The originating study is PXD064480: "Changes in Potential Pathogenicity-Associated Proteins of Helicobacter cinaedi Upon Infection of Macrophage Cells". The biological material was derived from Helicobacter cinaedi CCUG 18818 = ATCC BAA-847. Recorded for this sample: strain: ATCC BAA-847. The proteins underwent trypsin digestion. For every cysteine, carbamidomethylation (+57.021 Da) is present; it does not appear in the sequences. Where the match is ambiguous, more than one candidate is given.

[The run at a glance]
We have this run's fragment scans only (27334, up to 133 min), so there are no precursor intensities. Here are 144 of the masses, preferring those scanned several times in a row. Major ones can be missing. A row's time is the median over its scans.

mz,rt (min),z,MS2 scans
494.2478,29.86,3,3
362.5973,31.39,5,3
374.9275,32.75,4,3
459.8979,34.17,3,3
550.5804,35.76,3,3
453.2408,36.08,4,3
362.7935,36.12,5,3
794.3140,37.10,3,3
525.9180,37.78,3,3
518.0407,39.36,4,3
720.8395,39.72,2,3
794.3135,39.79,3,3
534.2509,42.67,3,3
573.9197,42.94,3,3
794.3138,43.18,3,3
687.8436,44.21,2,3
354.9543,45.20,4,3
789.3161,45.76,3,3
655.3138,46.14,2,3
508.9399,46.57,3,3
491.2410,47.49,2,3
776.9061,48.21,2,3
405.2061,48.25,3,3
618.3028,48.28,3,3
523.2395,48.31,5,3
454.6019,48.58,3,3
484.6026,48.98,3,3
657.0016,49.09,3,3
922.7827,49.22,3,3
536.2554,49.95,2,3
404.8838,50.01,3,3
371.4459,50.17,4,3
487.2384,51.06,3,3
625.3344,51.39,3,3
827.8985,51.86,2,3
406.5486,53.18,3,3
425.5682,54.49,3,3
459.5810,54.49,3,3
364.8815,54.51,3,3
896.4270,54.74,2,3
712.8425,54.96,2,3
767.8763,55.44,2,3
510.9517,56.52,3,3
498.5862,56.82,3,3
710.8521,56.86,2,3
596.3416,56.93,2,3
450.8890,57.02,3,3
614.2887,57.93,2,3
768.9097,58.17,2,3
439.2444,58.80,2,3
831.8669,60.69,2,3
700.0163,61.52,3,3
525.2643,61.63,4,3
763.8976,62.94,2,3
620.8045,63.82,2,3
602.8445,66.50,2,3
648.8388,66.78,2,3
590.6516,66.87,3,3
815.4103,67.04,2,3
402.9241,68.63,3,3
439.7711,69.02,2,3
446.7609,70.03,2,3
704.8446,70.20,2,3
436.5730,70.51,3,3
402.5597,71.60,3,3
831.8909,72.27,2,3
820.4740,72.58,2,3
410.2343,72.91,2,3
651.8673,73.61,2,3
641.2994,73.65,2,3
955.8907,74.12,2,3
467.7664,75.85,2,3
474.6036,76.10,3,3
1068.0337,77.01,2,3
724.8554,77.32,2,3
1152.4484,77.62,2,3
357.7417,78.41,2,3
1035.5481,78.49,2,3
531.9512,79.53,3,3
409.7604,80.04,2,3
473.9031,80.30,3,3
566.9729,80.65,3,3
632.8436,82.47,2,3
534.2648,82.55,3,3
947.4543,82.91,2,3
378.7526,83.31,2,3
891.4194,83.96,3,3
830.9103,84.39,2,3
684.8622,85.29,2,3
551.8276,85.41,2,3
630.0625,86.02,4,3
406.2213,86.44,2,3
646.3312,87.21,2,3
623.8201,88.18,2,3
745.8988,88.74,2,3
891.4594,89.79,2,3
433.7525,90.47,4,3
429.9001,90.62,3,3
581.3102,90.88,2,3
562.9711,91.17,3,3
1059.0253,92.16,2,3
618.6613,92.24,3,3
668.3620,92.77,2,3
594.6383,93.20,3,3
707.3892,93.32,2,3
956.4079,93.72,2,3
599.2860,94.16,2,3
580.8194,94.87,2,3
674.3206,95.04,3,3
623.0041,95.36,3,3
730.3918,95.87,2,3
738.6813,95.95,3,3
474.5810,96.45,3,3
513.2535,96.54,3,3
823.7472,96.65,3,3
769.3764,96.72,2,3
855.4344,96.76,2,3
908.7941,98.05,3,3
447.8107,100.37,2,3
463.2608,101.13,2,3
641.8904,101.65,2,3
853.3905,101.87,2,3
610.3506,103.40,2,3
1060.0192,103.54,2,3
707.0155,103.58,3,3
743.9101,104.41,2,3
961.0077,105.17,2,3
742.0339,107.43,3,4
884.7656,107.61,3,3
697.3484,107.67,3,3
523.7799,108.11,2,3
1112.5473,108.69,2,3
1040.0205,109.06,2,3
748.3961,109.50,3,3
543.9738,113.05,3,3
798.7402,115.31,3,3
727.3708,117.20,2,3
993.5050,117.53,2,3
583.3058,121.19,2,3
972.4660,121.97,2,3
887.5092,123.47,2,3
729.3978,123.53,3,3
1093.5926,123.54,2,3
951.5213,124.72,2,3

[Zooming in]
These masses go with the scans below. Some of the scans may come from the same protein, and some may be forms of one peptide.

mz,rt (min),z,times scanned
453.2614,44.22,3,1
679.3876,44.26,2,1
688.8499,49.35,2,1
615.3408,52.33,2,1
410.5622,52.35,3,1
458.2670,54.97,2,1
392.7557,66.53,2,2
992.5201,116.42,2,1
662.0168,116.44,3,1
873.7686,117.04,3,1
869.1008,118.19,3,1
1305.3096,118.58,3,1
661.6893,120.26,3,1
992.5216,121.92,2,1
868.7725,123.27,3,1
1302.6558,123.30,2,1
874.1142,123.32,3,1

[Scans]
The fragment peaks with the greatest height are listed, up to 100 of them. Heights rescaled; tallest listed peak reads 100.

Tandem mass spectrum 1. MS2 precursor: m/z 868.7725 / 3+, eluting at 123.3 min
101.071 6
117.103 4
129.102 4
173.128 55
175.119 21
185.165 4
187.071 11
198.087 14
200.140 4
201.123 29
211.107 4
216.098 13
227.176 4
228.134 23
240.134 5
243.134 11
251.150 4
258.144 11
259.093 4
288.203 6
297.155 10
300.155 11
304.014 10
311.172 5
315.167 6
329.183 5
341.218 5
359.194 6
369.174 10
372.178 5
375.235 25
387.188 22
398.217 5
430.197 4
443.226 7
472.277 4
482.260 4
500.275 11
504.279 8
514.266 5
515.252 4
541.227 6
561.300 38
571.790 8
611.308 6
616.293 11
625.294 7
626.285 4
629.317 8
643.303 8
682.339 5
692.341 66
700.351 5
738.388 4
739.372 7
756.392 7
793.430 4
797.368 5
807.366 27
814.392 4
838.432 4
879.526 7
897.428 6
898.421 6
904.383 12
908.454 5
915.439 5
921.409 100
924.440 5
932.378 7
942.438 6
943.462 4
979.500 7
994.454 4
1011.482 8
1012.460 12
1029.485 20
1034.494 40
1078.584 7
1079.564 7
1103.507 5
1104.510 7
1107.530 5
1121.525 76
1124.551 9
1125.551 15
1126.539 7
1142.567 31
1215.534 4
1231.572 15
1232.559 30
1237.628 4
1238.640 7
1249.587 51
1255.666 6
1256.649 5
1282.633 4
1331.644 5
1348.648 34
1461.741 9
Fragment matches: 175.12 = y(1) +R, 288.20 = y(2) +I, 375.24 = y(3) +S, 504.28 = y(4) +E, 561.30 = y(5) +G, 692.34 = y(6) +M, 807.37 = y(7) +D, 921.41 = y(8) +N, 1034.49 = y(9) +I, 1121.53 = y(10) +S, 1249.59 = y(11) +Q, 625.29 = y(11)++, 1348.65 = y(12) +V, 1461.74 = y(13) +L, 201.12 = b(2) +SL, 258.14 = b(3) +G, 387.19 = b(4) +E, 500.28 = b(5) +I, 629.32 = b(6) +E, 700.35 = b(7) +A, 814.39 = b(8) +N, 915.44 = b(9) +T, 1029.49 = b(10) +N, 1142.57 = b(11) +L, 1255.67 = b(12) +L, 904.38 = y(8)-NH3, 1103.51 = y(10)-H2O, 1104.51 = y(10)-NH3, 1231.57 = y(11)-H2O, 1232.56 = y(11)-NH3, 616.29 = y(11)-H2O++, 240.13 = b(3)-H2O, 369.17 = b(4)-H2O, 482.26 = b(5)-H2O, 611.31 = b(6)-H2O, 682.34 = b(7)-H2O, 797.37 = b(8)-NH3, 897.43 = b(9)-H2O, 898.42 = b(9)-NH3, 1011.48 = b(10)-H2O, 1012.46 = b(10)-NH3, 1124.55 = b(11)-H2O, 1125.55 = b(11)-NH3, 173.13 = a(2), 359.19 = a(4), 472.28 = a(5), 187.07 = internal-GE, 198.09 = internal-NT-H2O, 200.14 = internal-NL-CO, 216.10 = internal-NT, 227.18 = internal-LL, 228.13 = internal-NL, 243.13 = internal-EI, 297.16 = internal-VQS-H2O, 300.16 = internal-LGE, 311.17 = internal-TNL-H2O, 315.17 = internal-VQS, 329.18 = internal-TNL, 341.22 = internal-NLL, 372.18 = internal-EIE, 430.20 = internal-SIND, 443.23 = internal-NTNL, 101.07 = imm(Q)
Shortlist: {"SLGEIEANTNLLVQSINDMGESIR via the M+1 peak": "99%"}
From: Methyl-accepting transducer domain-containing protein (HCBAA847_0440, A0AAI8MMK2)

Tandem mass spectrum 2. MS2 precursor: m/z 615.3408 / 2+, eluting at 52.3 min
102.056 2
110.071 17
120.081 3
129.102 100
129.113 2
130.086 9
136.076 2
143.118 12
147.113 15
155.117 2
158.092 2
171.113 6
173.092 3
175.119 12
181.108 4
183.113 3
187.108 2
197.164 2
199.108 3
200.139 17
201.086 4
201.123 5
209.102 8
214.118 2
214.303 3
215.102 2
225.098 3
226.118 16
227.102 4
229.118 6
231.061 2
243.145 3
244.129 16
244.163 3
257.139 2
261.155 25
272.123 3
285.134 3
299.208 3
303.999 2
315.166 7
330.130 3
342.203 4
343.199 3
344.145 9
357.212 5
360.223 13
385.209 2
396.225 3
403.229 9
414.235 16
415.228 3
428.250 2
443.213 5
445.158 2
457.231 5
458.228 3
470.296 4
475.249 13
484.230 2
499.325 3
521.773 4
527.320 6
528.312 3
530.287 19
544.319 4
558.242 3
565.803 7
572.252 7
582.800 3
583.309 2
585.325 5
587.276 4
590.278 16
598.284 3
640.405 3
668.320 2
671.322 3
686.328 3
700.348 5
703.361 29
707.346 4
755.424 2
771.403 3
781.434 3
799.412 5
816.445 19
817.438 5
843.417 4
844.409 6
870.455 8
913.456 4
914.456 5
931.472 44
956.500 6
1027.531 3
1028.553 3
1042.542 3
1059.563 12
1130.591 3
Fragment matches: 147.11 = y(1) +K, 261.16 = y(2) +N, 360.22 = y(3) +V, 475.25 = y(4) +D, 590.28 = y(5) +D, 703.36 = y(6) +L, 816.45 = y(7) +I, 931.47 = y(8) +D, 1059.56 = y(9) +K, 530.29 = y(9)++, 1130.59 = y(10) +A, 565.80 = y(10)++, 171.11 = b(2) +VA, 299.21 = b(3) +K, 414.24 = b(4) +D, 527.32 = b(5) +I, 640.41 = b(6) +L, 755.42 = b(7) +D, 870.46 = b(8) +D, 129.10 = y(1)-H2O, 130.09 = y(1)-NH3, 243.15 = y(2)-H2O, 244.13 = y(2)-NH3, 343.20 = y(3)-NH3, 458.23 = y(4)-NH3, 686.33 = y(6)-NH3, 799.41 = y(7)-NH3, 913.46 = y(8)-H2O, 914.46 = y(8)-NH3, 457.23 = y(8)-H2O++, 1042.54 = y(9)-NH3, 521.77 = y(9)-NH3++, 396.23 = b(4)-H2O, 143.12 = a(2), 499.33 = a(5), 187.11 = internal-DV-CO, 200.14 = internal-AK, 201.12 = internal-DI-CO, 214.12 = internal-VN, 215.10 = internal-DV, 229.12 = internal-DI, 231.06 = internal-DD, 315.17 = internal-AKD, 330.13 = internal-DDV, 342.20 = internal-DIL, 344.15 = internal-LDD, 357.21 = internal-KDI, 428.25 = internal-AKDI, 443.21 = internal-LDDV, 470.30 = internal-KDIL
Shortlist: {"VAKDILDDVNK": "99%"}
From: Methyl-accepting transducer domain-containing protein (HCBAA847_0440, A0AAI8MMK2)

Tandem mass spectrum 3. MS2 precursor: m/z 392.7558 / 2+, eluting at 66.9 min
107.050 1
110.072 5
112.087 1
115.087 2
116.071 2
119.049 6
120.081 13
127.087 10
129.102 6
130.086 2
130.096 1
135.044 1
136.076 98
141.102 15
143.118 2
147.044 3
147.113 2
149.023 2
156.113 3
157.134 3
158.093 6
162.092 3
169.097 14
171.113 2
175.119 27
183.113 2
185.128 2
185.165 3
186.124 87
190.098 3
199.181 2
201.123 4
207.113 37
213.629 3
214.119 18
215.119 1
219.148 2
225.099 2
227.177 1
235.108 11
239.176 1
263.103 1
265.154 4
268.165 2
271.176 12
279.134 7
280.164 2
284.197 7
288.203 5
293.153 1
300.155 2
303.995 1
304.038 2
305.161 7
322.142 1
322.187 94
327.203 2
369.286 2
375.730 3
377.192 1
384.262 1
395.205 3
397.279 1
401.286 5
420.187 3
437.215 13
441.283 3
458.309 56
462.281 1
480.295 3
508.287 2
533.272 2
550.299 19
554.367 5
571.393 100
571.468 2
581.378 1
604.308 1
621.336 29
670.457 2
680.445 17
Fragment matches: 175.12 = y(1) +R, 288.20 = y(2) +I, 401.29 = y(3) +I, 458.31 = y(4) +G, 571.39 = y(5) +I, 670.46 = y(6) +V, 214.12 = b(2) +NV, 327.20 = b(3) +I, 158.09 = y(1)-NH3, 271.18 = y(2)-NH3, 384.26 = y(3)-NH3, 441.28 = y(4)-NH3, 554.37 = y(5)-NH3, 186.12 = a(2), 284.20 = internal-IGI, 397.28 = internal-IGII, 112.09 = imm(R-NH3)
Shortlist: {"NVIGIIR": "99%"}
From: Methyl-accepting transducer domain-containing protein (HCBAA847_0440, A0AAI8MMK2)

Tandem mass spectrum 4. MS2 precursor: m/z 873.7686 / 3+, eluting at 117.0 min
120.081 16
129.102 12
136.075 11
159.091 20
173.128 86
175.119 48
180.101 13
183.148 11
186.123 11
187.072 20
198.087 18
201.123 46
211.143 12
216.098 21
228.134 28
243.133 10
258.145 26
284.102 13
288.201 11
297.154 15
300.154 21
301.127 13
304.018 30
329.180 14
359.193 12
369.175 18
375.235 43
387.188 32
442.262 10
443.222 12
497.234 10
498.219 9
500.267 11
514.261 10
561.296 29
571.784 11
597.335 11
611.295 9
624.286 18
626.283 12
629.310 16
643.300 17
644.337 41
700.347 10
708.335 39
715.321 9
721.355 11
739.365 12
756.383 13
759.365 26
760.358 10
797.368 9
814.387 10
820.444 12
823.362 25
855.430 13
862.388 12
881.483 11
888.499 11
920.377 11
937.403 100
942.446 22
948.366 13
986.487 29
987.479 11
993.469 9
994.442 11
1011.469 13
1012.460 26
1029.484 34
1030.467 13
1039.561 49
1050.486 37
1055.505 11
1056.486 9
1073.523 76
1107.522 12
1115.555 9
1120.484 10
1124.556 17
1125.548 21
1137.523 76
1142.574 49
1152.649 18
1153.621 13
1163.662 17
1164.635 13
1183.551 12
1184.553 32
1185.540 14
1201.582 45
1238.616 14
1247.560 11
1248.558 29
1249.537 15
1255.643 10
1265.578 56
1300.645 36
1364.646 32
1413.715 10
Fragment matches: 175.12 = y(1) +R, 288.20 = y(2) +I, 375.24 = y(3) +S, 561.30 = y(5) +GE, 708.34 = y(6) +M[Oxidation], 823.36 = y(7) +D, 937.40 = y(8) +N, 1050.49 = y(9) +I, 1137.52 = y(10) +S, 1265.58 = y(11) +Q, 1364.65 = y(12) +V, 739.37 = y(13)++ +L, 201.12 = b(2) +SL, 258.15 = b(3) +G, 387.19 = b(4) +E, 500.27 = b(5) +I, 629.31 = b(6) +E, 700.35 = b(7) +A, 814.39 = b(8) +N, 1029.48 = b(10) +TN, 1142.57 = b(11) +L, 1255.64 = b(12) +L, 644.34 = y(6)-CH4SO, 759.37 = y(7)-CH4SO, 920.38 = y(8)-NH3, 986.49 = y(9)-CH4SO, 1073.52 = y(10)-CH4SO, 1120.48 = y(10)-NH3, 1247.56 = y(11)-H2O, 1248.56 = y(11)-NH3, 624.29 = y(11)-H2O++, 1300.65 = y(12)-CH4SO, 987.48 = y(18)-NH3++, 1201.58 = y(22)-NH3++, 369.18 = b(4)-H2O, 611.30 = b(6)-H2O, 797.37 = b(8)-NH3, 1011.47 = b(10)-H2O, 1012.46 = b(10)-NH3, 1124.56 = b(11)-H2O, 1125.55 = b(11)-NH3, 1238.62 = b(12)-NH3, 173.13 = a(2), 359.19 = a(4), 187.07 = internal-GE, 198.09 = internal-NT-H2O, 216.10 = internal-NT, 228.13 = internal-NL, 243.13 = internal-EI, 300.15 = internal-LGE, 329.18 = internal-TNL, 442.26 = internal-TNLL, 443.22 = internal-NTNL
Shortlist: {"SLGEIEANTNLLVQSINDM[Oxidation]GESIR": "99%"}
From: Methyl-accepting transducer domain-containing protein (HCBAA847_0440, A0AAI8MMK2)

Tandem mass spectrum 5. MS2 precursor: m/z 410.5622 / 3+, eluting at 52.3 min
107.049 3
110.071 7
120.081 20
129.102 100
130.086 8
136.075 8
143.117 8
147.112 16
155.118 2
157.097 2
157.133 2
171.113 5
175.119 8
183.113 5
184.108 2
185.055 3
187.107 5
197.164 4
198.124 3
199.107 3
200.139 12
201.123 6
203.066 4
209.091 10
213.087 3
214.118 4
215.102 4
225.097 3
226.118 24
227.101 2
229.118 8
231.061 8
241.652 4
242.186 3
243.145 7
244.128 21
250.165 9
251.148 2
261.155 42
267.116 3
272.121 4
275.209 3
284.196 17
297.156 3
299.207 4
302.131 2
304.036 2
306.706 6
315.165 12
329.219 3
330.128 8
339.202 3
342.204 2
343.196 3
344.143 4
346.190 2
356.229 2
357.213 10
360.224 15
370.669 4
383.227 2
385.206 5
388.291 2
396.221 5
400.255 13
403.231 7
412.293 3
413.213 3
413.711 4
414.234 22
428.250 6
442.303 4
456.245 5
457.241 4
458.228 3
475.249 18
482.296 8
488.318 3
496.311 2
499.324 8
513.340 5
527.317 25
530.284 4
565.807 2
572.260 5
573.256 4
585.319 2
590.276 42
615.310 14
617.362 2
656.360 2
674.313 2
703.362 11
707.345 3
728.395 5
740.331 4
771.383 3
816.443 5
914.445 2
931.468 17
The same neutral mass as scan 2, in a different charge state and at about the same time. Recurring here: that scan's y(3), y(4), y(5), y(6), y(7), y(8), y(9)++ and y(10)++.
Fragment matches: 147.11 = y(1) +K, 261.16 = y(2) +N, 360.22 = y(3) +V, 475.25 = y(4) +D, 590.28 = y(5) +D, 703.36 = y(6) +L, 816.44 = y(7) +I, 931.47 = y(8) +D, 530.28 = y(9)++ +K, 565.81 = y(10)++ +A, 171.11 = b(2) +VA, 299.21 = b(3) +K, 414.23 = b(4) +D, 527.32 = b(5) +I, 129.10 = y(1)-H2O, 130.09 = y(1)-NH3, 243.15 = y(2)-H2O, 244.13 = y(2)-NH3, 343.20 = y(3)-NH3, 457.24 = y(4)-H2O, 458.23 = y(4)-NH3, 573.26 = y(5)-NH3, 914.45 = y(8)-NH3, 396.22 = b(4)-H2O, 199.11 = b(4)-NH3++, 143.12 = a(2), 499.32 = a(5), 315.17 = internal-AKD, 330.13 = internal-DDV, 342.20 = internal-DIL, 344.14 = internal-LDD, 357.21 = internal-KDI, 428.25 = internal-AKDI
Shortlist: {"VAKDILDDVNK": "99%"}
From: Methyl-accepting transducer domain-containing protein (HCBAA847_0440, A0AAI8MMK2)

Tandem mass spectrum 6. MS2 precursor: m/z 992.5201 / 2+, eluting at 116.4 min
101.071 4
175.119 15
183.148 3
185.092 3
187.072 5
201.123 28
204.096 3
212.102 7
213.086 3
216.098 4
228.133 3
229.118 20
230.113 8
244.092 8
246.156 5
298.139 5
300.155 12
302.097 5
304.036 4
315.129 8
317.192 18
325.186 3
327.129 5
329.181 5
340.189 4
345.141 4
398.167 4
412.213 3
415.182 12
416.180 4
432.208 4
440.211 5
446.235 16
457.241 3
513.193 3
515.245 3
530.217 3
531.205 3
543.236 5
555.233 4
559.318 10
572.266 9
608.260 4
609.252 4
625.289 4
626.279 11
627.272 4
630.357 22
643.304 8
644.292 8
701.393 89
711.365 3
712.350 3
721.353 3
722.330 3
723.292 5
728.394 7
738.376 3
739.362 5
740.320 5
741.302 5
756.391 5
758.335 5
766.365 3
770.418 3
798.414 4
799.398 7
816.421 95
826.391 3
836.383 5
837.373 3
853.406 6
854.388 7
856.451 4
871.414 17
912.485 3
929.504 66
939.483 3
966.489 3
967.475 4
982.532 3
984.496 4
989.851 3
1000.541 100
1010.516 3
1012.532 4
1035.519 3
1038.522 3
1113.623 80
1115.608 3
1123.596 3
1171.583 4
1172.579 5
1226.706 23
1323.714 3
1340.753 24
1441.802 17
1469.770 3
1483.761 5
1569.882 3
Fragment matches: 175.12 = y(1) +R, 246.16 = y(2) +A, 317.19 = y(3) +A, 446.24 = y(4) +E, 559.32 = y(5) +I, 630.36 = y(6) +A, 701.39 = y(7) +A, 816.42 = y(8) +N[Deamidated], 929.50 = y(9) +L, 1000.54 = y(10) +A, 1113.62 = y(11) +L, 1226.71 = y(12) +L, 1340.75 = y(13) +N, 1441.80 = y(14) +T, 229.12 = b(2) +DI, 300.16 = b(3) +A, 415.18 = b(4) +D, 543.24 = b(5) +Q, 644.29 = b(6) +T, 758.34 = b(7) +N, 871.41 = b(8) +L, 984.50 = b(9) +L, 798.41 = y(8)-H2O, 799.40 = y(8)-NH3, 912.49 = y(9)-NH3, 982.53 = y(10)-H2O, 1323.71 = y(13)-NH3, 626.28 = b(6)-H2O, 740.32 = b(7)-H2O, 741.30 = b(7)-NH3, 853.41 = b(8)-H2O, 854.39 = b(8)-NH3, 966.49 = b(9)-H2O, 967.48 = b(9)-NH3, 201.12 = a(2), 515.25 = a(5), 187.07 = internal-AD, 212.10 = internal-QT-H2O, 216.10 = internal-TN, 228.13 = internal-NL, 230.11 = internal-QT, 244.09 = internal-DQ, 315.13 = internal-ADQ, 327.13 = internal-DQT-H2O, 329.18 = internal-TNL, 345.14 = internal-DQT, 416.18 = internal-ADQT, 457.24 = internal-QTNL, 101.07 = imm(Q)
Shortlist: {"DIADQTNLLALN[Deamidated]AAIEAAR": "99%"}
From: Methyl-accepting transducer domain-containing protein (HCBAA847_0440, A0AAI8MMK2)

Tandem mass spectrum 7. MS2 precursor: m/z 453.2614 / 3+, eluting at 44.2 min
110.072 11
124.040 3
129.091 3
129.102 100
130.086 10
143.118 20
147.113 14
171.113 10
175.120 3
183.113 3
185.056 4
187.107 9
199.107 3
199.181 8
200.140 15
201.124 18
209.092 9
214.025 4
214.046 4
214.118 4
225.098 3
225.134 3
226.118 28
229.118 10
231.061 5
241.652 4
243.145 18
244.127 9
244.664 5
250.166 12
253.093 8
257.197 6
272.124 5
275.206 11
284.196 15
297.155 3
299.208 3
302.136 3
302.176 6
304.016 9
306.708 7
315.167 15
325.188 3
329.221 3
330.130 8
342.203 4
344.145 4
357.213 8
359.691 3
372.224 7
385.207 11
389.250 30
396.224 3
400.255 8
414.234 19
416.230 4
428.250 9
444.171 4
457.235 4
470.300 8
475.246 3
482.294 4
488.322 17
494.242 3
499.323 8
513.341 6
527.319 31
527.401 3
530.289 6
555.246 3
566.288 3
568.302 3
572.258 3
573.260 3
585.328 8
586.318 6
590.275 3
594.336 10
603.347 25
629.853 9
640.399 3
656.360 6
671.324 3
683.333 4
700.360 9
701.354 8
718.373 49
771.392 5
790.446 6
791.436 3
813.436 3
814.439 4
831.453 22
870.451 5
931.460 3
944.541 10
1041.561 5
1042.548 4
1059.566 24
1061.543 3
Against scan 2, the neutral mass is about 128.10 Da heavier. Recurring here: that scan's b(2), b(3), b(4), b(5), b(6), b(8) and y(1). Moved by the same mass: that scan's y(2) to 389.25 (y(3) here), y(3) to 488.32 (y(4) here), y(4) to 603.35 (y(5) here), y(5) to 718.37 (y(6) here), y(6) to 831.45 (y(7) here).
Fragment matches: 147.11 = y(1) +K, 275.21 = y(2) +K, 389.25 = y(3) +N, 488.32 = y(4) +V, 244.66 = y(4)++, 603.35 = y(5) +D, 302.18 = y(5)++, 718.37 = y(6) +D, 359.69 = y(6)++, 831.45 = y(7) +L, 416.23 = y(7)++, 944.54 = y(8) +I, 1059.57 = y(9) +D, 530.29 = y(9)++, 594.34 = y(10)++ +K, 629.85 = y(11)++ +A, 171.11 = b(2) +VA, 299.21 = b(3) +K, 414.23 = b(4) +D, 527.32 = b(5) +I, 640.40 = b(6) +L, 870.45 = b(8) +DD, 129.10 = y(1)-H2O, 130.09 = y(1)-NH3, 257.20 = y(2)-H2O, 372.22 = y(3)-NH3, 585.33 = y(5)-H2O, 586.32 = y(5)-NH3, 700.36 = y(6)-H2O, 701.35 = y(6)-NH3, 813.44 = y(7)-H2O, 814.44 = y(7)-NH3, 1041.56 = y(9)-H2O, 1042.55 = y(9)-NH3, 396.22 = b(4)-H2O, 199.11 = b(4)-NH3++, 143.12 = a(2), 499.32 = a(5), 200.14 = internal-AK, 201.12 = internal-DI-CO, 214.12 = internal-VN, 229.12 = internal-DI, 231.06 = internal-DD, 243.15 = internal-NK, 244.13 = internal-KD, 315.17 = internal-AKD, 330.13 = internal-DDV, 342.20 = internal-DIL, 344.15 = internal-LDD, 357.21 = internal-KDI, 428.25 = internal-AKDI, 444.17 = internal-DDVN, 470.30 = internal-KDIL
Shortlist: {"VAKDILDDVNKK": "99%"}
From: Methyl-accepting transducer domain-containing protein (HCBAA847_0440, A0AAI8MMK2)

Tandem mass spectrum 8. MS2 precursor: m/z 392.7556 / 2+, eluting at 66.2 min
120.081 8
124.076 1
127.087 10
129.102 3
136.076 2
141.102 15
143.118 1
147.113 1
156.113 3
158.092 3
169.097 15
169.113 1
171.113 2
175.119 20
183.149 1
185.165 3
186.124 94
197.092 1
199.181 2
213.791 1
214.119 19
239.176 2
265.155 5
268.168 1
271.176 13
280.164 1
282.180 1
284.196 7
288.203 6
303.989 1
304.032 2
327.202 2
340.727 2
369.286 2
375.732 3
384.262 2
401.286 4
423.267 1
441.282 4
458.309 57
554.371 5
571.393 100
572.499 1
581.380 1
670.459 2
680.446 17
Same precursor as scan 3. The peaks in common include scan 3's b(2), b(3), y(1), y(2), y(3), y(4), y(5) and y(6).
Fragment matches: 175.12 = y(1) +R, 288.20 = y(2) +I, 401.29 = y(3) +I, 458.31 = y(4) +G, 571.39 = y(5) +I, 670.46 = y(6) +V, 214.12 = b(2) +NV, 327.20 = b(3) +I, 158.09 = y(1)-NH3, 271.18 = y(2)-NH3, 384.26 = y(3)-NH3, 441.28 = y(4)-NH3, 554.37 = y(5)-NH3, 197.09 = b(2)-NH3, 186.12 = a(2), 143.12 = internal-IG-CO, 171.11 = internal-IG, 284.20 = internal-IGI
Shortlist: {"NVIGIIR": "99%"}
From: Methyl-accepting transducer domain-containing protein (HCBAA847_0440, A0AAI8MMK2)

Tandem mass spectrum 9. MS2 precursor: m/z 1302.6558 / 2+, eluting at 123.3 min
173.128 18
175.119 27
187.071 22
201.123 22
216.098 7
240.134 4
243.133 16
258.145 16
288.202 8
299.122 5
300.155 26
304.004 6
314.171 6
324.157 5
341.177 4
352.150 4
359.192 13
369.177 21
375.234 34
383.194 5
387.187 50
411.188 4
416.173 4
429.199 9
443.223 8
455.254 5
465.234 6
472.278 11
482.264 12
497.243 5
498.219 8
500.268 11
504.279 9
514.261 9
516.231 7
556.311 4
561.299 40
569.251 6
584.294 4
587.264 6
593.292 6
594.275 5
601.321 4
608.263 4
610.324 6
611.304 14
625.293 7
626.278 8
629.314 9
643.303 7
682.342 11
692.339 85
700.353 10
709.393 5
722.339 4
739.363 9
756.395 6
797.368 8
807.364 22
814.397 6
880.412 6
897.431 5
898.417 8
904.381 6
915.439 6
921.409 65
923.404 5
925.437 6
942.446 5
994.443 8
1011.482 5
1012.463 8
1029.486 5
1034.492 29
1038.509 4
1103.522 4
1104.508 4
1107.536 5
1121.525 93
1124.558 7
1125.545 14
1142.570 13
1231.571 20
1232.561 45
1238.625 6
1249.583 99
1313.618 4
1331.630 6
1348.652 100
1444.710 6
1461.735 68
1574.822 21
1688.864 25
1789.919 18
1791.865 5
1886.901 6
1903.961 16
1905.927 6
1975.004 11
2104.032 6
Fragment matches: 175.12 = y(1) +R, 288.20 = y(2) +I, 375.23 = y(3) +S, 504.28 = y(4) +E, 561.30 = y(5) +G, 692.34 = y(6) +M, 807.36 = y(7) +D, 921.41 = y(8) +N, 1034.49 = y(9) +I, 1121.53 = y(10) +S, 1249.58 = y(11) +Q, 1348.65 = y(12) +V, 1461.74 = y(13) +L, 1574.82 = y(14) +L, 1688.86 = y(15) +N, 1789.92 = y(16) +T, 1903.96 = y(17) +N, 1975.00 = y(18) +A, 2104.03 = y(19) +E, 201.12 = b(2) +SL, 258.15 = b(3) +G, 387.19 = b(4) +E, 500.27 = b(5) +I, 629.31 = b(6) +E, 700.35 = b(7) +A, 814.40 = b(8) +N, 915.44 = b(9) +T, 1029.49 = b(10) +N, 1142.57 = b(11) +L, 904.38 = y(8)-NH3, 1103.52 = y(10)-H2O, 1104.51 = y(10)-NH3, 1231.57 = y(11)-H2O, 1232.56 = y(11)-NH3, 1331.63 = y(12)-NH3, 1444.71 = y(13)-NH3, 240.13 = b(3)-H2O, 369.18 = b(4)-H2O, 482.26 = b(5)-H2O, 611.30 = b(6)-H2O, 682.34 = b(7)-H2O, 797.37 = b(8)-NH3, 897.43 = b(9)-H2O, 898.42 = b(9)-NH3, 1011.48 = b(10)-H2O, 1012.46 = b(10)-NH3, 1124.56 = b(11)-H2O, 1125.55 = b(11)-NH3, 1238.63 = b(12)-NH3, 173.13 = a(2), 359.19 = a(4), 472.28 = a(5), 601.32 = a(6), 187.07 = internal-GE, 216.10 = internal-NT, 243.13 = internal-EI, 300.16 = internal-LGE, 314.17 = internal-IEA, 429.20 = internal-GEIE, 443.22 = internal-NTNL
Shortlist: {"SLGEIEANTNLLVQSINDMGESIR via the M+1 peak": "99%"}
From: Methyl-accepting transducer domain-containing protein (HCBAA847_0440, A0AAI8MMK2)

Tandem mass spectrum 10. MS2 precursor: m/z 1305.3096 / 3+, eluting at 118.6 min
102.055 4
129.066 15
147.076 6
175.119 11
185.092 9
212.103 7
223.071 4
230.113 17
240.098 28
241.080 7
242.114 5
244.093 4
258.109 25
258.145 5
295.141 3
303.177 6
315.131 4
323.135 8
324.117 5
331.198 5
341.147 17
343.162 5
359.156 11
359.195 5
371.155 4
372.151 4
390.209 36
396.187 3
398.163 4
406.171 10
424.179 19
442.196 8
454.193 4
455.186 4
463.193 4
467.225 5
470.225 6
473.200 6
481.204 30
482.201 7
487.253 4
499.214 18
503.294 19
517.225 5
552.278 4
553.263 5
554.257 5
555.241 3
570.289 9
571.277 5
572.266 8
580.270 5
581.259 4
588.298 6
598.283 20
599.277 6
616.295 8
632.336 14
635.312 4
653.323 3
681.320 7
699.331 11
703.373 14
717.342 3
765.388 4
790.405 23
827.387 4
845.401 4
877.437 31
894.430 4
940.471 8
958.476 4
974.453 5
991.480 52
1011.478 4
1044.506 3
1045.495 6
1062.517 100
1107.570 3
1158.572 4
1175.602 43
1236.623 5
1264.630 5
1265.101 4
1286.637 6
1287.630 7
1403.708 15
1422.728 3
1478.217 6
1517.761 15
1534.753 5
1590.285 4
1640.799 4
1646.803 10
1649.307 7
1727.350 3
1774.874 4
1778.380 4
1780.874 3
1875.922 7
Fragment matches: 175.12 = y(1) +R, 303.18 = y(2) +Q, 390.21 = y(3) +S, 503.29 = y(4) +I, 632.34 = y(5) +E, 703.37 = y(6) +A, 790.41 = y(7) +S, 877.44 = y(8) +S, 991.48 = y(9) +N, 1062.52 = y(10) +A, 1175.60 = y(11) +I, 588.30 = y(11)++, 1403.71 = y(13) +VE, 1517.76 = y(14) +N, 1646.80 = y(15) +E, 1774.87 = y(16) +Q, 1875.92 = y(17) +T, 1478.22 = y(27)++, 1534.75 = y(28)++ +I, 1649.31 = y(30)++ +TQ, 1727.35 = y(32)++ +GV, 258.11 = b(2) +EQ, 359.16 = b(3) +T, 517.23 = b(5) +TG, 616.30 = b(6) +V, 717.34 = b(7) +T, 845.40 = b(8) +Q, 958.48 = b(9) +I, 974.45 = y(9)-NH3, 1044.51 = y(10)-H2O, 1045.50 = y(10)-NH3, 1158.57 = y(11)-NH3, 1286.64 = y(12)-H2O, 1287.63 = y(12)-NH3, 1590.29 = y(29)-NH3++, 1640.80 = y(30)-NH3++, 240.10 = b(2)-H2O, 241.08 = b(2)-NH3, 341.15 = b(3)-H2O, 442.20 = b(4)-H2O, 499.21 = b(5)-H2O, 598.28 = b(6)-H2O, 699.33 = b(7)-H2O, 827.39 = b(8)-H2O, 940.47 = b(9)-H2O, 102.06 = a(1), 230.11 = a(2), 244.09 = internal-NE, 258.15 = internal-TGV, 315.13 = internal-NEA, 343.16 = internal-ENV, 359.20 = internal-TTGV, 372.15 = internal-QEN, 467.23 = internal-SHLE, 473.20 = internal-TQEN
Shortlist: {"EQTTGVTQINEAISHLESVTQENVEIANSSAEISQR via the M+1 peak": "99%"}
From: Methyl-accepting transducer domain-containing protein (HCBAA847_0440, A0AAI8MMK2)

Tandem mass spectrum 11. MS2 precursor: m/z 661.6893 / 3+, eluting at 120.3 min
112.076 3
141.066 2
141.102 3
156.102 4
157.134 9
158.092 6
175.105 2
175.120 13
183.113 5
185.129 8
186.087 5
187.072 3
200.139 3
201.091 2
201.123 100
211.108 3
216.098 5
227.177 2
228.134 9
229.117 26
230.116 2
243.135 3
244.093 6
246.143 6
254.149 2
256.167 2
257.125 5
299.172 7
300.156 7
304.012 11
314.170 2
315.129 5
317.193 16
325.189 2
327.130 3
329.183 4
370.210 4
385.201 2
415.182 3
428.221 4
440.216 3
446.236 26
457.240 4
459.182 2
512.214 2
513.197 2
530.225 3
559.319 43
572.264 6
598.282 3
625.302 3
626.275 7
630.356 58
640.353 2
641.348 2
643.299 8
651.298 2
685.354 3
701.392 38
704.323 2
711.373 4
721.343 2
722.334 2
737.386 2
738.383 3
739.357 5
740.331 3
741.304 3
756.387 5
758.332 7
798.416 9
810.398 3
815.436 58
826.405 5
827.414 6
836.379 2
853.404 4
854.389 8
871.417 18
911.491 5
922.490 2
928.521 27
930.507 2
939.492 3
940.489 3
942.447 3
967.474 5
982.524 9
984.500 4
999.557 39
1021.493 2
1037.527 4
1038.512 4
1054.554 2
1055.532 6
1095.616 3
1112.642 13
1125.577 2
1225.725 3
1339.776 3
Against scan 6, the neutral mass is about 0.98 Da lighter. Recurring here: that scan's b(8), b(9), y(1), y(3), y(4), y(5), y(6) and y(7). Shifted by that mass: scan 6's y(8) to 815.44, y(9) to 928.52, y(10) to 999.56, y(11) to 1112.64, y(12) to 1225.73.
Fragment matches: 175.12 = y(1) +R, 317.19 = y(3) +AA, 446.24 = y(4) +E, 559.32 = y(5) +I, 630.36 = y(6) +A, 701.39 = y(7) +A, 815.44 = y(8) +N, 928.52 = y(9) +L, 999.56 = y(10) +A, 1112.64 = y(11) +L, 1225.73 = y(12) +L, 1339.78 = y(13) +N, 229.12 = b(2) +DI, 300.16 = b(3) +A, 415.18 = b(4) +D, 758.33 = b(7) +QTN, 871.42 = b(8) +L, 984.50 = b(9) +L, 1055.53 = b(10) +A, 158.09 = y(1)-NH3, 428.22 = y(4)-H2O, 798.42 = y(8)-NH3, 911.49 = y(9)-NH3, 982.52 = y(10)-NH3, 1095.62 = y(11)-NH3, 211.11 = b(2)-H2O, 626.28 = b(6)-H2O, 741.30 = b(7)-NH3, 853.40 = b(8)-H2O, 854.39 = b(8)-NH3, 967.47 = b(9)-NH3, 1037.53 = b(10)-H2O, 1038.51 = b(10)-NH3, 201.12 = a(2), 157.13 = internal-IA-CO, 185.13 = internal-IA, 186.09 = internal-NA, 187.07 = internal-AD, 200.14 = internal-NL-CO, 216.10 = internal-TN, 227.18 = internal-LL, 228.13 = internal-NL, 243.14 = internal-IE, 244.09 = internal-DQ, 256.17 = internal-AAI, 257.13 = internal-NAA, 299.17 = internal-ALN, 314.17 = internal-AIE, 315.13 = internal-ADQ, 329.18 = internal-TNL, 370.21 = internal-ALNA, 457.24 = internal-QTNL, 459.18 = internal-DQTN
Shortlist: {"DIADQTNLLALNAAIEAAR": "99%"}
From: Methyl-accepting transducer domain-containing protein (HCBAA847_0440, A0AAI8MMK2)

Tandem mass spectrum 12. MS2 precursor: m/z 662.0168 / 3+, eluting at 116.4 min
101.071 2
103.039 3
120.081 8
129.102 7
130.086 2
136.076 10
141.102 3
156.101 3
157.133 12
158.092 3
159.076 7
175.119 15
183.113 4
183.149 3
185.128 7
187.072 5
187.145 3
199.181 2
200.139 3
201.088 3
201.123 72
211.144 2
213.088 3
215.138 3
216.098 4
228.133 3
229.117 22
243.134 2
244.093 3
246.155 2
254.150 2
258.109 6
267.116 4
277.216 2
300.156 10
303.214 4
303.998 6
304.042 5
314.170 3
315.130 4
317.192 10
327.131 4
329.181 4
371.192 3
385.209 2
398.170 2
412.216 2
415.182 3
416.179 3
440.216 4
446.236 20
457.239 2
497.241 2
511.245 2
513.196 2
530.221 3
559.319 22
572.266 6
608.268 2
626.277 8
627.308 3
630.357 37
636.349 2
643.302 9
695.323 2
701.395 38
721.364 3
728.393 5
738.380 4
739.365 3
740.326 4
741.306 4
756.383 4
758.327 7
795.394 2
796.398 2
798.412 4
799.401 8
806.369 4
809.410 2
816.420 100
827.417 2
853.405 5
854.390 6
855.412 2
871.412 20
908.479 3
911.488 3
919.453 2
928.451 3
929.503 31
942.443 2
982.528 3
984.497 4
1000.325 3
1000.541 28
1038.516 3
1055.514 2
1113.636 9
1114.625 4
The same neutral mass as scan 6, at another charge and at about the same time. Shared peaks include scan 6's y(4), y(5), y(6), y(7), y(8), y(9), y(10) and y(11).
Fragment matches: 175.12 = y(1) +R, 246.16 = y(2) +A, 317.19 = y(3) +A, 446.24 = y(4) +E, 559.32 = y(5) +I, 630.36 = y(6) +A, 701.40 = y(7) +A, 816.42 = y(8) +N[Deamidated], 929.50 = y(9) +L, 1000.54 = y(10) +A, 1113.64 = y(11) +L, 229.12 = b(2) +DI, 300.16 = b(3) +A, 415.18 = b(4) +D, 758.33 = b(7) +QTN, 871.41 = b(8) +L, 984.50 = b(9) +L, 158.09 = y(1)-NH3, 798.41 = y(8)-H2O, 799.40 = y(8)-NH3, 911.49 = y(9)-H2O, 982.53 = y(10)-H2O, 626.28 = b(6)-H2O, 740.33 = b(7)-H2O, 741.31 = b(7)-NH3, 853.41 = b(8)-H2O, 854.39 = b(8)-NH3, 1038.52 = b(10)-NH3, 201.12 = a(2), 157.13 = internal-IA-CO, 159.08 = internal-AD-CO, 185.13 = internal-IA, 187.07 = internal-AD, 200.14 = internal-NL-CO, 201.09 = internal-EA, 215.14 = internal-IE-CO, 216.10 = internal-TN, 228.13 = internal-NL, 243.13 = internal-IE, 244.09 = internal-DQ, 258.11 = internal-N[Deamidated]AA, 314.17 = internal-AIE, 315.13 = internal-ADQ, 329.18 = internal-TNL, 371.19 = internal-ALN[Deamidated]A, 385.21 = internal-AAIE, 416.18 = internal-ADQT, 457.24 = internal-QTNL, 101.07 = imm(Q)
Shortlist: {"DIADQTNLLALN[Deamidated]AAIEAAR": "99%"}
From: Methyl-accepting transducer domain-containing protein (HCBAA847_0440, A0AAI8MMK2)

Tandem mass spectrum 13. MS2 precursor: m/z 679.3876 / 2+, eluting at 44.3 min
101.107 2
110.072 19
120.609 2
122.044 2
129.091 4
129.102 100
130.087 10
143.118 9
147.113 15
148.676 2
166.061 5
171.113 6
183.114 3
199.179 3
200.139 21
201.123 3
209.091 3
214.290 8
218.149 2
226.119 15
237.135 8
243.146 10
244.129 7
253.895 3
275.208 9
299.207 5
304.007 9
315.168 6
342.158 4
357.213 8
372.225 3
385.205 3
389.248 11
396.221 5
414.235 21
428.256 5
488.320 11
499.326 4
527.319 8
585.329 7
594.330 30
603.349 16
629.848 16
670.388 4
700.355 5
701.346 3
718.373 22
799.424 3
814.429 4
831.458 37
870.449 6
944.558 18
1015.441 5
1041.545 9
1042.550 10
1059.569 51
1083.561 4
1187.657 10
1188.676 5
Same neutral mass as scan 7, in a different charge state and at about the same time. Recurring here: scan 7's y(3), y(4), y(5), y(6), y(7), y(9), y(10)++ and y(11)++.
Fragment matches: 147.11 = y(1) +K, 275.21 = y(2) +K, 389.25 = y(3) +N, 488.32 = y(4) +V, 603.35 = y(5) +D, 718.37 = y(6) +D, 831.46 = y(7) +L, 1059.57 = y(9) +DI, 1187.66 = y(10) +K, 594.33 = y(10)++, 629.85 = y(11)++ +A, 171.11 = b(2) +VA, 299.21 = b(3) +K, 414.24 = b(4) +D, 527.32 = b(5) +I, 870.45 = b(8) +LDD, 1083.56 = b(10) +VN, 129.10 = y(1)-H2O, 130.09 = y(1)-NH3, 372.23 = y(3)-NH3, 585.33 = y(5)-H2O, 700.36 = y(6)-H2O, 701.35 = y(6)-NH3, 814.43 = y(7)-NH3, 1041.55 = y(9)-H2O, 1042.55 = y(9)-NH3, 396.22 = b(4)-H2O, 143.12 = a(2), 499.33 = a(5), 670.39 = prec-H2O++, 200.14 = internal-AK, 243.15 = internal-NK, 244.13 = internal-KD, 315.17 = internal-AKD, 357.21 = internal-KDI, 101.11 = imm(K)
Shortlist: {"VAKDILDDVNKK": "99%"}
From: Methyl-accepting transducer domain-containing protein (HCBAA847_0440, A0AAI8MMK2)

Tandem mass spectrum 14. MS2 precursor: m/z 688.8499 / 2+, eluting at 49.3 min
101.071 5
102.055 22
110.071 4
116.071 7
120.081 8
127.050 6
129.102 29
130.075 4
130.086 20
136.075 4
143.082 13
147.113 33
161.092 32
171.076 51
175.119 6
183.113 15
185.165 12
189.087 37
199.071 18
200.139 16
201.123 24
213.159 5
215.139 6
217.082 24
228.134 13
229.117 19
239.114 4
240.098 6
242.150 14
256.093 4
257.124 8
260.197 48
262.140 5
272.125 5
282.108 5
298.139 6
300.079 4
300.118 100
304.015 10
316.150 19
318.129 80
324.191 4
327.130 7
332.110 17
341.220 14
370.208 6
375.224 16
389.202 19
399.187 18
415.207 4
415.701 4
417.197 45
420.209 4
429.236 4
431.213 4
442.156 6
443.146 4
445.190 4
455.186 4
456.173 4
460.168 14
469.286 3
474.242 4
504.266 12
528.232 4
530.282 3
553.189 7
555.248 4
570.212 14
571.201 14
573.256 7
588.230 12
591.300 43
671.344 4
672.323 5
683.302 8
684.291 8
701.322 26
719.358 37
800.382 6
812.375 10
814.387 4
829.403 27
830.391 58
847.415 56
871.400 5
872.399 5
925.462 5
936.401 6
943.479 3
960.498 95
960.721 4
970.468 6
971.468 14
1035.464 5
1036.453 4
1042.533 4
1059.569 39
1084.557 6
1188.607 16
Fragment matches: 147.11 = y(1) +K, 260.20 = y(2) +I, 375.22 = y(3) +D, 504.27 = y(4) +E, 591.30 = y(5) +S, 719.36 = y(6) +Q, 847.42 = y(7) +Q, 960.50 = y(8) +I, 1059.57 = y(9) +V, 1188.61 = y(10) +E, 189.09 = b(2) +TS, 318.13 = b(3) +E, 417.20 = b(4) +V, 530.28 = b(5) +I, 129.10 = y(1)-H2O, 130.09 = y(1)-NH3, 829.40 = y(7)-H2O, 830.39 = y(7)-NH3, 415.21 = y(7)-H2O++, 415.70 = y(7)-NH3++, 943.48 = y(8)-NH3, 1042.53 = y(9)-NH3, 171.08 = b(2)-H2O, 300.12 = b(3)-H2O, 399.19 = b(4)-H2O, 161.09 = a(2), 389.20 = a(4), 185.17 = internal-VI-CO, 199.07 = internal-SE-H2O, 201.12 = internal-EV-CO, 213.16 = internal-VI, 217.08 = internal-SE, 229.12 = internal-EV, 242.15 = internal-IQ, 257.12 = internal-QQ, 298.14 = internal-SEV-H2O, 316.15 = internal-SEV, 332.11 = internal-SED, 341.22 = internal-VIQ, 370.21 = internal-IQQ, 429.24 = internal-SEVI, 445.19 = internal-SEDI, 460.17 = internal-QSED, 101.07 = imm(Q), 102.06 = imm(E)
Shortlist: {"TSEVIQQSEDIK": "99%"}
From: Methyl-accepting transducer domain-containing protein (HCBAA847_0440, A0AAI8MMK2)

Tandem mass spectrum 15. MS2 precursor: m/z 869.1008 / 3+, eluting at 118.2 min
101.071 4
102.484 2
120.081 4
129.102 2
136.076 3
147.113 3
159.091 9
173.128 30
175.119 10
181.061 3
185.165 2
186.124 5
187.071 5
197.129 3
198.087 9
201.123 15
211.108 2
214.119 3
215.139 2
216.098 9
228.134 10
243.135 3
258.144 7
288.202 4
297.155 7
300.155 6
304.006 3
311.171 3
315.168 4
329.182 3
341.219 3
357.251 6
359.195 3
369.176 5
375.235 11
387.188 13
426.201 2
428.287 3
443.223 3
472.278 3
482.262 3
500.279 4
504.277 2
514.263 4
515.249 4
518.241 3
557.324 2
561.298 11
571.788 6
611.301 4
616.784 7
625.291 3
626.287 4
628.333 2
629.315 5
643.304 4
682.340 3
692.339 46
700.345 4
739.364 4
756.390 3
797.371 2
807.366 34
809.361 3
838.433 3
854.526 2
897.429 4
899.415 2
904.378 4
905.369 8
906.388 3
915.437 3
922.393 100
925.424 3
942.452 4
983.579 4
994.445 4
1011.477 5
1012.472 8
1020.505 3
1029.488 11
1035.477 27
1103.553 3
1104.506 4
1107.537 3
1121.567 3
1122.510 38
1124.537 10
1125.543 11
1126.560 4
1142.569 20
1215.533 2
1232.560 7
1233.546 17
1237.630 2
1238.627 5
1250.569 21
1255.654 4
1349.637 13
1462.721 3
Fragment matches: 175.12 = y(1) +R, 288.20 = y(2) +I, 375.24 = y(3) +S, 504.28 = y(4) +E, 561.30 = y(5) +G, 692.34 = y(6) +M, 807.37 = y(7) +D, 922.39 = y(8) +N[Deamidated], 1035.48 = y(9) +I, 518.24 = y(9)++, 1122.51 = y(10) +S, 1250.57 = y(11) +Q, 1349.64 = y(12) +V, 1462.72 = y(13) +L, 201.12 = b(2) +SL, 258.14 = b(3) +G, 387.19 = b(4) +E, 629.32 = b(6) +IE, 700.35 = b(7) +A, 915.44 = b(9) +NT, 1029.49 = b(10) +N, 1142.57 = b(11) +L, 1255.65 = b(12) +L, 904.38 = y(8)-H2O, 905.37 = y(8)-NH3, 1104.51 = y(10)-H2O, 1232.56 = y(11)-H2O, 1233.55 = y(11)-NH3, 616.78 = y(11)-H2O++, 369.18 = b(4)-H2O, 482.26 = b(5)-H2O, 611.30 = b(6)-H2O, 682.34 = b(7)-H2O, 797.37 = b(8)-NH3, 897.43 = b(9)-H2O, 1011.48 = b(10)-H2O, 1125.54 = b(11)-NH3, 1238.63 = b(12)-NH3, 173.13 = a(2), 359.20 = a(4), 187.07 = internal-GE, 198.09 = internal-NT-H2O, 215.14 = internal-EI-CO, 216.10 = internal-NT, 228.13 = internal-NL, 243.14 = internal-EI, 297.16 = internal-VQS-H2O, 300.16 = internal-LGE, 311.17 = internal-TNL-H2O, 315.17 = internal-VQS, 329.18 = internal-TNL, 341.22 = internal-NLL, 443.22 = internal-NTNL, 101.07 = imm(Q), 1012.47 = b(10)-H2O isotope
Shortlist: {"SLGEIEANTNLLVQSIN[Deamidated]DMGESIR via the M+1 peak": "90%"}
From: Methyl-accepting transducer domain-containing protein (HCBAA847_0440, A0AAI8MMK2)

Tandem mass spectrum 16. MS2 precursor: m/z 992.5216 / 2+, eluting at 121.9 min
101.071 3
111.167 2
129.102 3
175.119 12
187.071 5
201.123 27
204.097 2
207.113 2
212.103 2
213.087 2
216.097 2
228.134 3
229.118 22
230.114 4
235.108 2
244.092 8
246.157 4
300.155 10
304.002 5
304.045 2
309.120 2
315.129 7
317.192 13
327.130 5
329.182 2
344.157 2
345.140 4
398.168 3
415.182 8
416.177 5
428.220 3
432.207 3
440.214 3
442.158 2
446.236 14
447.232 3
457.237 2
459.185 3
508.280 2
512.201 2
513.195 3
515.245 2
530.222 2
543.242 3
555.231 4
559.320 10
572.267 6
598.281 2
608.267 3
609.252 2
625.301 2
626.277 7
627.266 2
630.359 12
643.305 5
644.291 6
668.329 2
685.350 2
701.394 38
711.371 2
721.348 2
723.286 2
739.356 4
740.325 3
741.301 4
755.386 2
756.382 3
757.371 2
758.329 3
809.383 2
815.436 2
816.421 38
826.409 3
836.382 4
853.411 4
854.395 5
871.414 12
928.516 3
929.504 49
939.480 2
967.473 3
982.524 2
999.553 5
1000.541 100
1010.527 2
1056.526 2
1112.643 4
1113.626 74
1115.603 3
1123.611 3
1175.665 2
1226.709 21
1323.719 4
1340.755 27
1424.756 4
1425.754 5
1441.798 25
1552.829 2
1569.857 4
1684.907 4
The same neutral mass as scan 12, in a different charge state, but 5 min later. The peaks in common include that scan's y(4), y(5), y(6), y(7), y(8), y(9), y(10) and y(11).
Fragment matches: 175.12 = y(1) +R, 246.16 = y(2) +A, 317.19 = y(3) +A, 446.24 = y(4) +E, 559.32 = y(5) +I, 630.36 = y(6) +A, 701.39 = y(7) +A, 816.42 = y(8) +N[Deamidated], 929.50 = y(9) +L, 1000.54 = y(10) +A, 1113.63 = y(11) +L, 1226.71 = y(12) +L, 1340.76 = y(13) +N, 1441.80 = y(14) +T, 1569.86 = y(15) +Q, 229.12 = b(2) +DI, 300.16 = b(3) +A, 415.18 = b(4) +D, 543.24 = b(5) +Q, 644.29 = b(6) +T, 758.33 = b(7) +N, 871.41 = b(8) +L, 982.52 = y(10)-H2O, 1323.72 = y(13)-NH3, 1552.83 = y(15)-NH3, 626.28 = b(6)-H2O, 627.27 = b(6)-NH3, 740.33 = b(7)-H2O, 741.30 = b(7)-NH3, 853.41 = b(8)-H2O, 854.40 = b(8)-NH3, 967.47 = b(9)-NH3, 201.12 = a(2), 515.25 = a(5), 187.07 = internal-AD, 212.10 = internal-QT-H2O, 216.10 = internal-TN, 228.13 = internal-NL, 230.11 = internal-QT, 244.09 = internal-DQ, 315.13 = internal-ADQ, 327.13 = internal-DQT-H2O, 329.18 = internal-TNL, 344.16 = internal-QTN, 345.14 = internal-DQT, 416.18 = internal-ADQT, 457.24 = internal-QTNL, 459.19 = internal-DQTN, 101.07 = imm(Q)
Shortlist: {"DIADQTNLLALN[Deamidated]AAIEAAR": "99%"}
From: Methyl-accepting transducer domain-containing protein (HCBAA847_0440, A0AAI8MMK2)

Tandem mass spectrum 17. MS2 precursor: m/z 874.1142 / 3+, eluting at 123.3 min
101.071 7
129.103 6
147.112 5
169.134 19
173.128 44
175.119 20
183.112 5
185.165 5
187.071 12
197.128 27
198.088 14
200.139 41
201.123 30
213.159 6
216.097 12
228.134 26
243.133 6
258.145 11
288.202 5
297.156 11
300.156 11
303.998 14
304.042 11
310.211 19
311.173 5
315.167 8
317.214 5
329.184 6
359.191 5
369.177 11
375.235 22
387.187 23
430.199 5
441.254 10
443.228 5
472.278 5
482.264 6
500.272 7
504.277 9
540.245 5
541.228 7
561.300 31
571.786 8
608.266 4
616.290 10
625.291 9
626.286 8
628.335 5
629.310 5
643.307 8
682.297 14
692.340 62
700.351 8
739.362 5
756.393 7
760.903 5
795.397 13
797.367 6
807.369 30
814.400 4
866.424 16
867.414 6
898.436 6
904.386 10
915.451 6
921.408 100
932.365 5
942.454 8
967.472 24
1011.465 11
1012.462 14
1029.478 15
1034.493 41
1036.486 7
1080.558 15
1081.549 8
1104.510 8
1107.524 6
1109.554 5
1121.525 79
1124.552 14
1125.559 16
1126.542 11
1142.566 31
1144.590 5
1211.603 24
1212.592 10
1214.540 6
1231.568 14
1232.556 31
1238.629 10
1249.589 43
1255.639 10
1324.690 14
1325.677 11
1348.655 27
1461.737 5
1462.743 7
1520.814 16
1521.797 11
Fragment matches: 175.12 = y(1) +R, 288.20 = y(2) +I, 375.24 = y(3) +S, 504.28 = y(4) +E, 561.30 = y(5) +G, 739.36 = y(13)++, 201.12 = b(2) +SL, 258.15 = b(3) +G, 387.19 = b(4) +E, 500.27 = b(5) +I, 629.31 = b(6) +E, 700.35 = b(7) +A, 814.40 = b(8) +N, 915.45 = b(9) +T, 1029.48 = b(10) +N, 1142.57 = b(11) +L, 1255.64 = b(12) +L, 183.11 = b(2)-H2O, 369.18 = b(4)-H2O, 482.26 = b(5)-H2O, 797.37 = b(8)-NH3, 1011.47 = b(10)-H2O, 1012.46 = b(10)-NH3, 1124.55 = b(11)-H2O, 1125.56 = b(11)-NH3, 1238.63 = b(12)-NH3, 173.13 = a(2), 359.19 = a(4), 472.28 = a(5), 297.16 = internal-VQS-H2O, 300.16 = internal-LGE, 311.17 = internal-TNL-H2O, 315.17 = internal-VQS, 329.18 = internal-TNL, 443.23 = internal-NTNL, 101.07 = imm(Q)
Shortlist: {"SLGEIEANTNLLVQSINDM[Oxidation]GESIR via the M+1 peak": "80%", "SLGEIEANTNLLVQSIN[Deamidated]DM[Oxidation]GESIR": "5%"}
Deamidation and a 13C precursor both add about 1 Da.
From: Methyl-accepting transducer domain-containing protein (HCBAA847_0440, A0AAI8MMK2)

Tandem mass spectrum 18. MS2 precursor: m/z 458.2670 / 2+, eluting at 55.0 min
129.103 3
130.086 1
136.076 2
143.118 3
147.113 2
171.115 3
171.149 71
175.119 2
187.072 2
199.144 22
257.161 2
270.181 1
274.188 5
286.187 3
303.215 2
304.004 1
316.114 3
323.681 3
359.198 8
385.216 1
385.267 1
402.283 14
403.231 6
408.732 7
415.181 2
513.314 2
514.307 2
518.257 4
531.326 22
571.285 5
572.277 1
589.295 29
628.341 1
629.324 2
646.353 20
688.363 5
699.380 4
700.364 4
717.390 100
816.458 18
Fragment matches: 147.11 = y(1) +K, 303.22 = y(2) +R, 402.28 = y(3) +V, 531.33 = y(4) +E, 646.35 = y(5) +D, 323.68 = y(5)++, 717.39 = y(6) +A, 359.20 = y(6)++, 816.46 = y(7) +V, 408.73 = y(7)++, 199.14 = b(2) +VV, 270.18 = b(3) +A, 129.10 = y(1)-H2O, 130.09 = y(1)-NH3, 286.19 = y(2)-NH3, 513.31 = y(4)-H2O, 257.16 = y(4)-H2O++, 628.34 = y(5)-H2O, 629.32 = y(5)-NH3, 699.38 = y(6)-H2O, 700.36 = y(6)-NH3, 171.15 = a(2), 187.07 = internal-AD, 316.11 = internal-ADE, 415.18 = internal-VADE
Shortlist: {"VVADEVRK": "99%"}
From: Methyl-accepting transducer domain-containing protein (HCBAA847_0440, A0AAI8MMK2)

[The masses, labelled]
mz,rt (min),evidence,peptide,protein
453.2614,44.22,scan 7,VAKDILDDVNKK,Methyl-accepting transducer domain-containing protein (A0AAI8MMK2)
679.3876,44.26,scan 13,VAKDILDDVNKK,Methyl-accepting transducer domain-containing protein (A0AAI8MMK2)
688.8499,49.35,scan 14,TSEVIQQSEDIK,Methyl-accepting transducer domain-containing protein (A0AAI8MMK2)
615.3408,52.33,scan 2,VAKDILDDVNK,Methyl-accepting transducer domain-containing protein (A0AAI8MMK2)
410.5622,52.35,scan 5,VAKDILDDVNK,Methyl-accepting transducer domain-containing protein (A0AAI8MMK2)
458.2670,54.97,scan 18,VVADEVRK,Methyl-accepting transducer domain-containing protein (A0AAI8MMK2)
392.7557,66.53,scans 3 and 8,NVIGIIR,Methyl-accepting transducer domain-containing protein (A0AAI8MMK2)
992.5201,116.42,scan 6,DIADQTNLLALN[Deamidated]AAIEAAR,Methyl-accepting transducer domain-containing protein (A0AAI8MMK2)
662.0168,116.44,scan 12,DIADQTNLLALN[Deamidated]AAIEAAR,Methyl-accepting transducer domain-containing protein (A0AAI8MMK2)
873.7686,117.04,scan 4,SLGEIEANTNLLVQSINDM[Oxidation]GESIR,Methyl-accepting transducer domain-containing protein (A0AAI8MMK2)
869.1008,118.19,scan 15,SLGEIEANTNLLVQSIN[Deamidated]DMGESIR via the M+1 peak,Methyl-accepting transducer domain-containing protein (A0AAI8MMK2)
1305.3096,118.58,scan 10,EQTTGVTQINEAISHLESVTQENVEIANSSAEISQR via the M+1 peak,Methyl-accepting transducer domain-containing protein (A0AAI8MMK2)
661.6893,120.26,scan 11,DIADQTNLLALNAAIEAAR,Methyl-accepting transducer domain-containing protein (A0AAI8MMK2)
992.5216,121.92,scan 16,DIADQTNLLALN[Deamidated]AAIEAAR,Methyl-accepting transducer domain-containing protein (A0AAI8MMK2)
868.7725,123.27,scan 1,SLGEIEANTNLLVQSINDMGESIR via the M+1 peak,Methyl-accepting transducer domain-containing protein (A0AAI8MMK2)
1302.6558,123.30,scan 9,SLGEIEANTNLLVQSINDMGESIR via the M+1 peak,Methyl-accepting transducer domain-containing protein (A0AAI8MMK2)
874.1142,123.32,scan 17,SLGEIEANTNLLVQSINDM[Oxidation]GESIR via the M+1 peak (uncertain),Methyl-accepting transducer domain-containing protein (A0AAI8MMK2)

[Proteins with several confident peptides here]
- Scans 1, 2, 3, 4, 5, 6, 7, 8, 9, 10, 11, 12, 13, 14, 15, 16, 17 and 18: 8 peptides of Methyl-accepting transducer domain-containing protein (HCBAA847_0440, A0AAI8MMK2). These scans cover residues 567-604, 614-621, 629-688 and 692-703 of its 705 residues.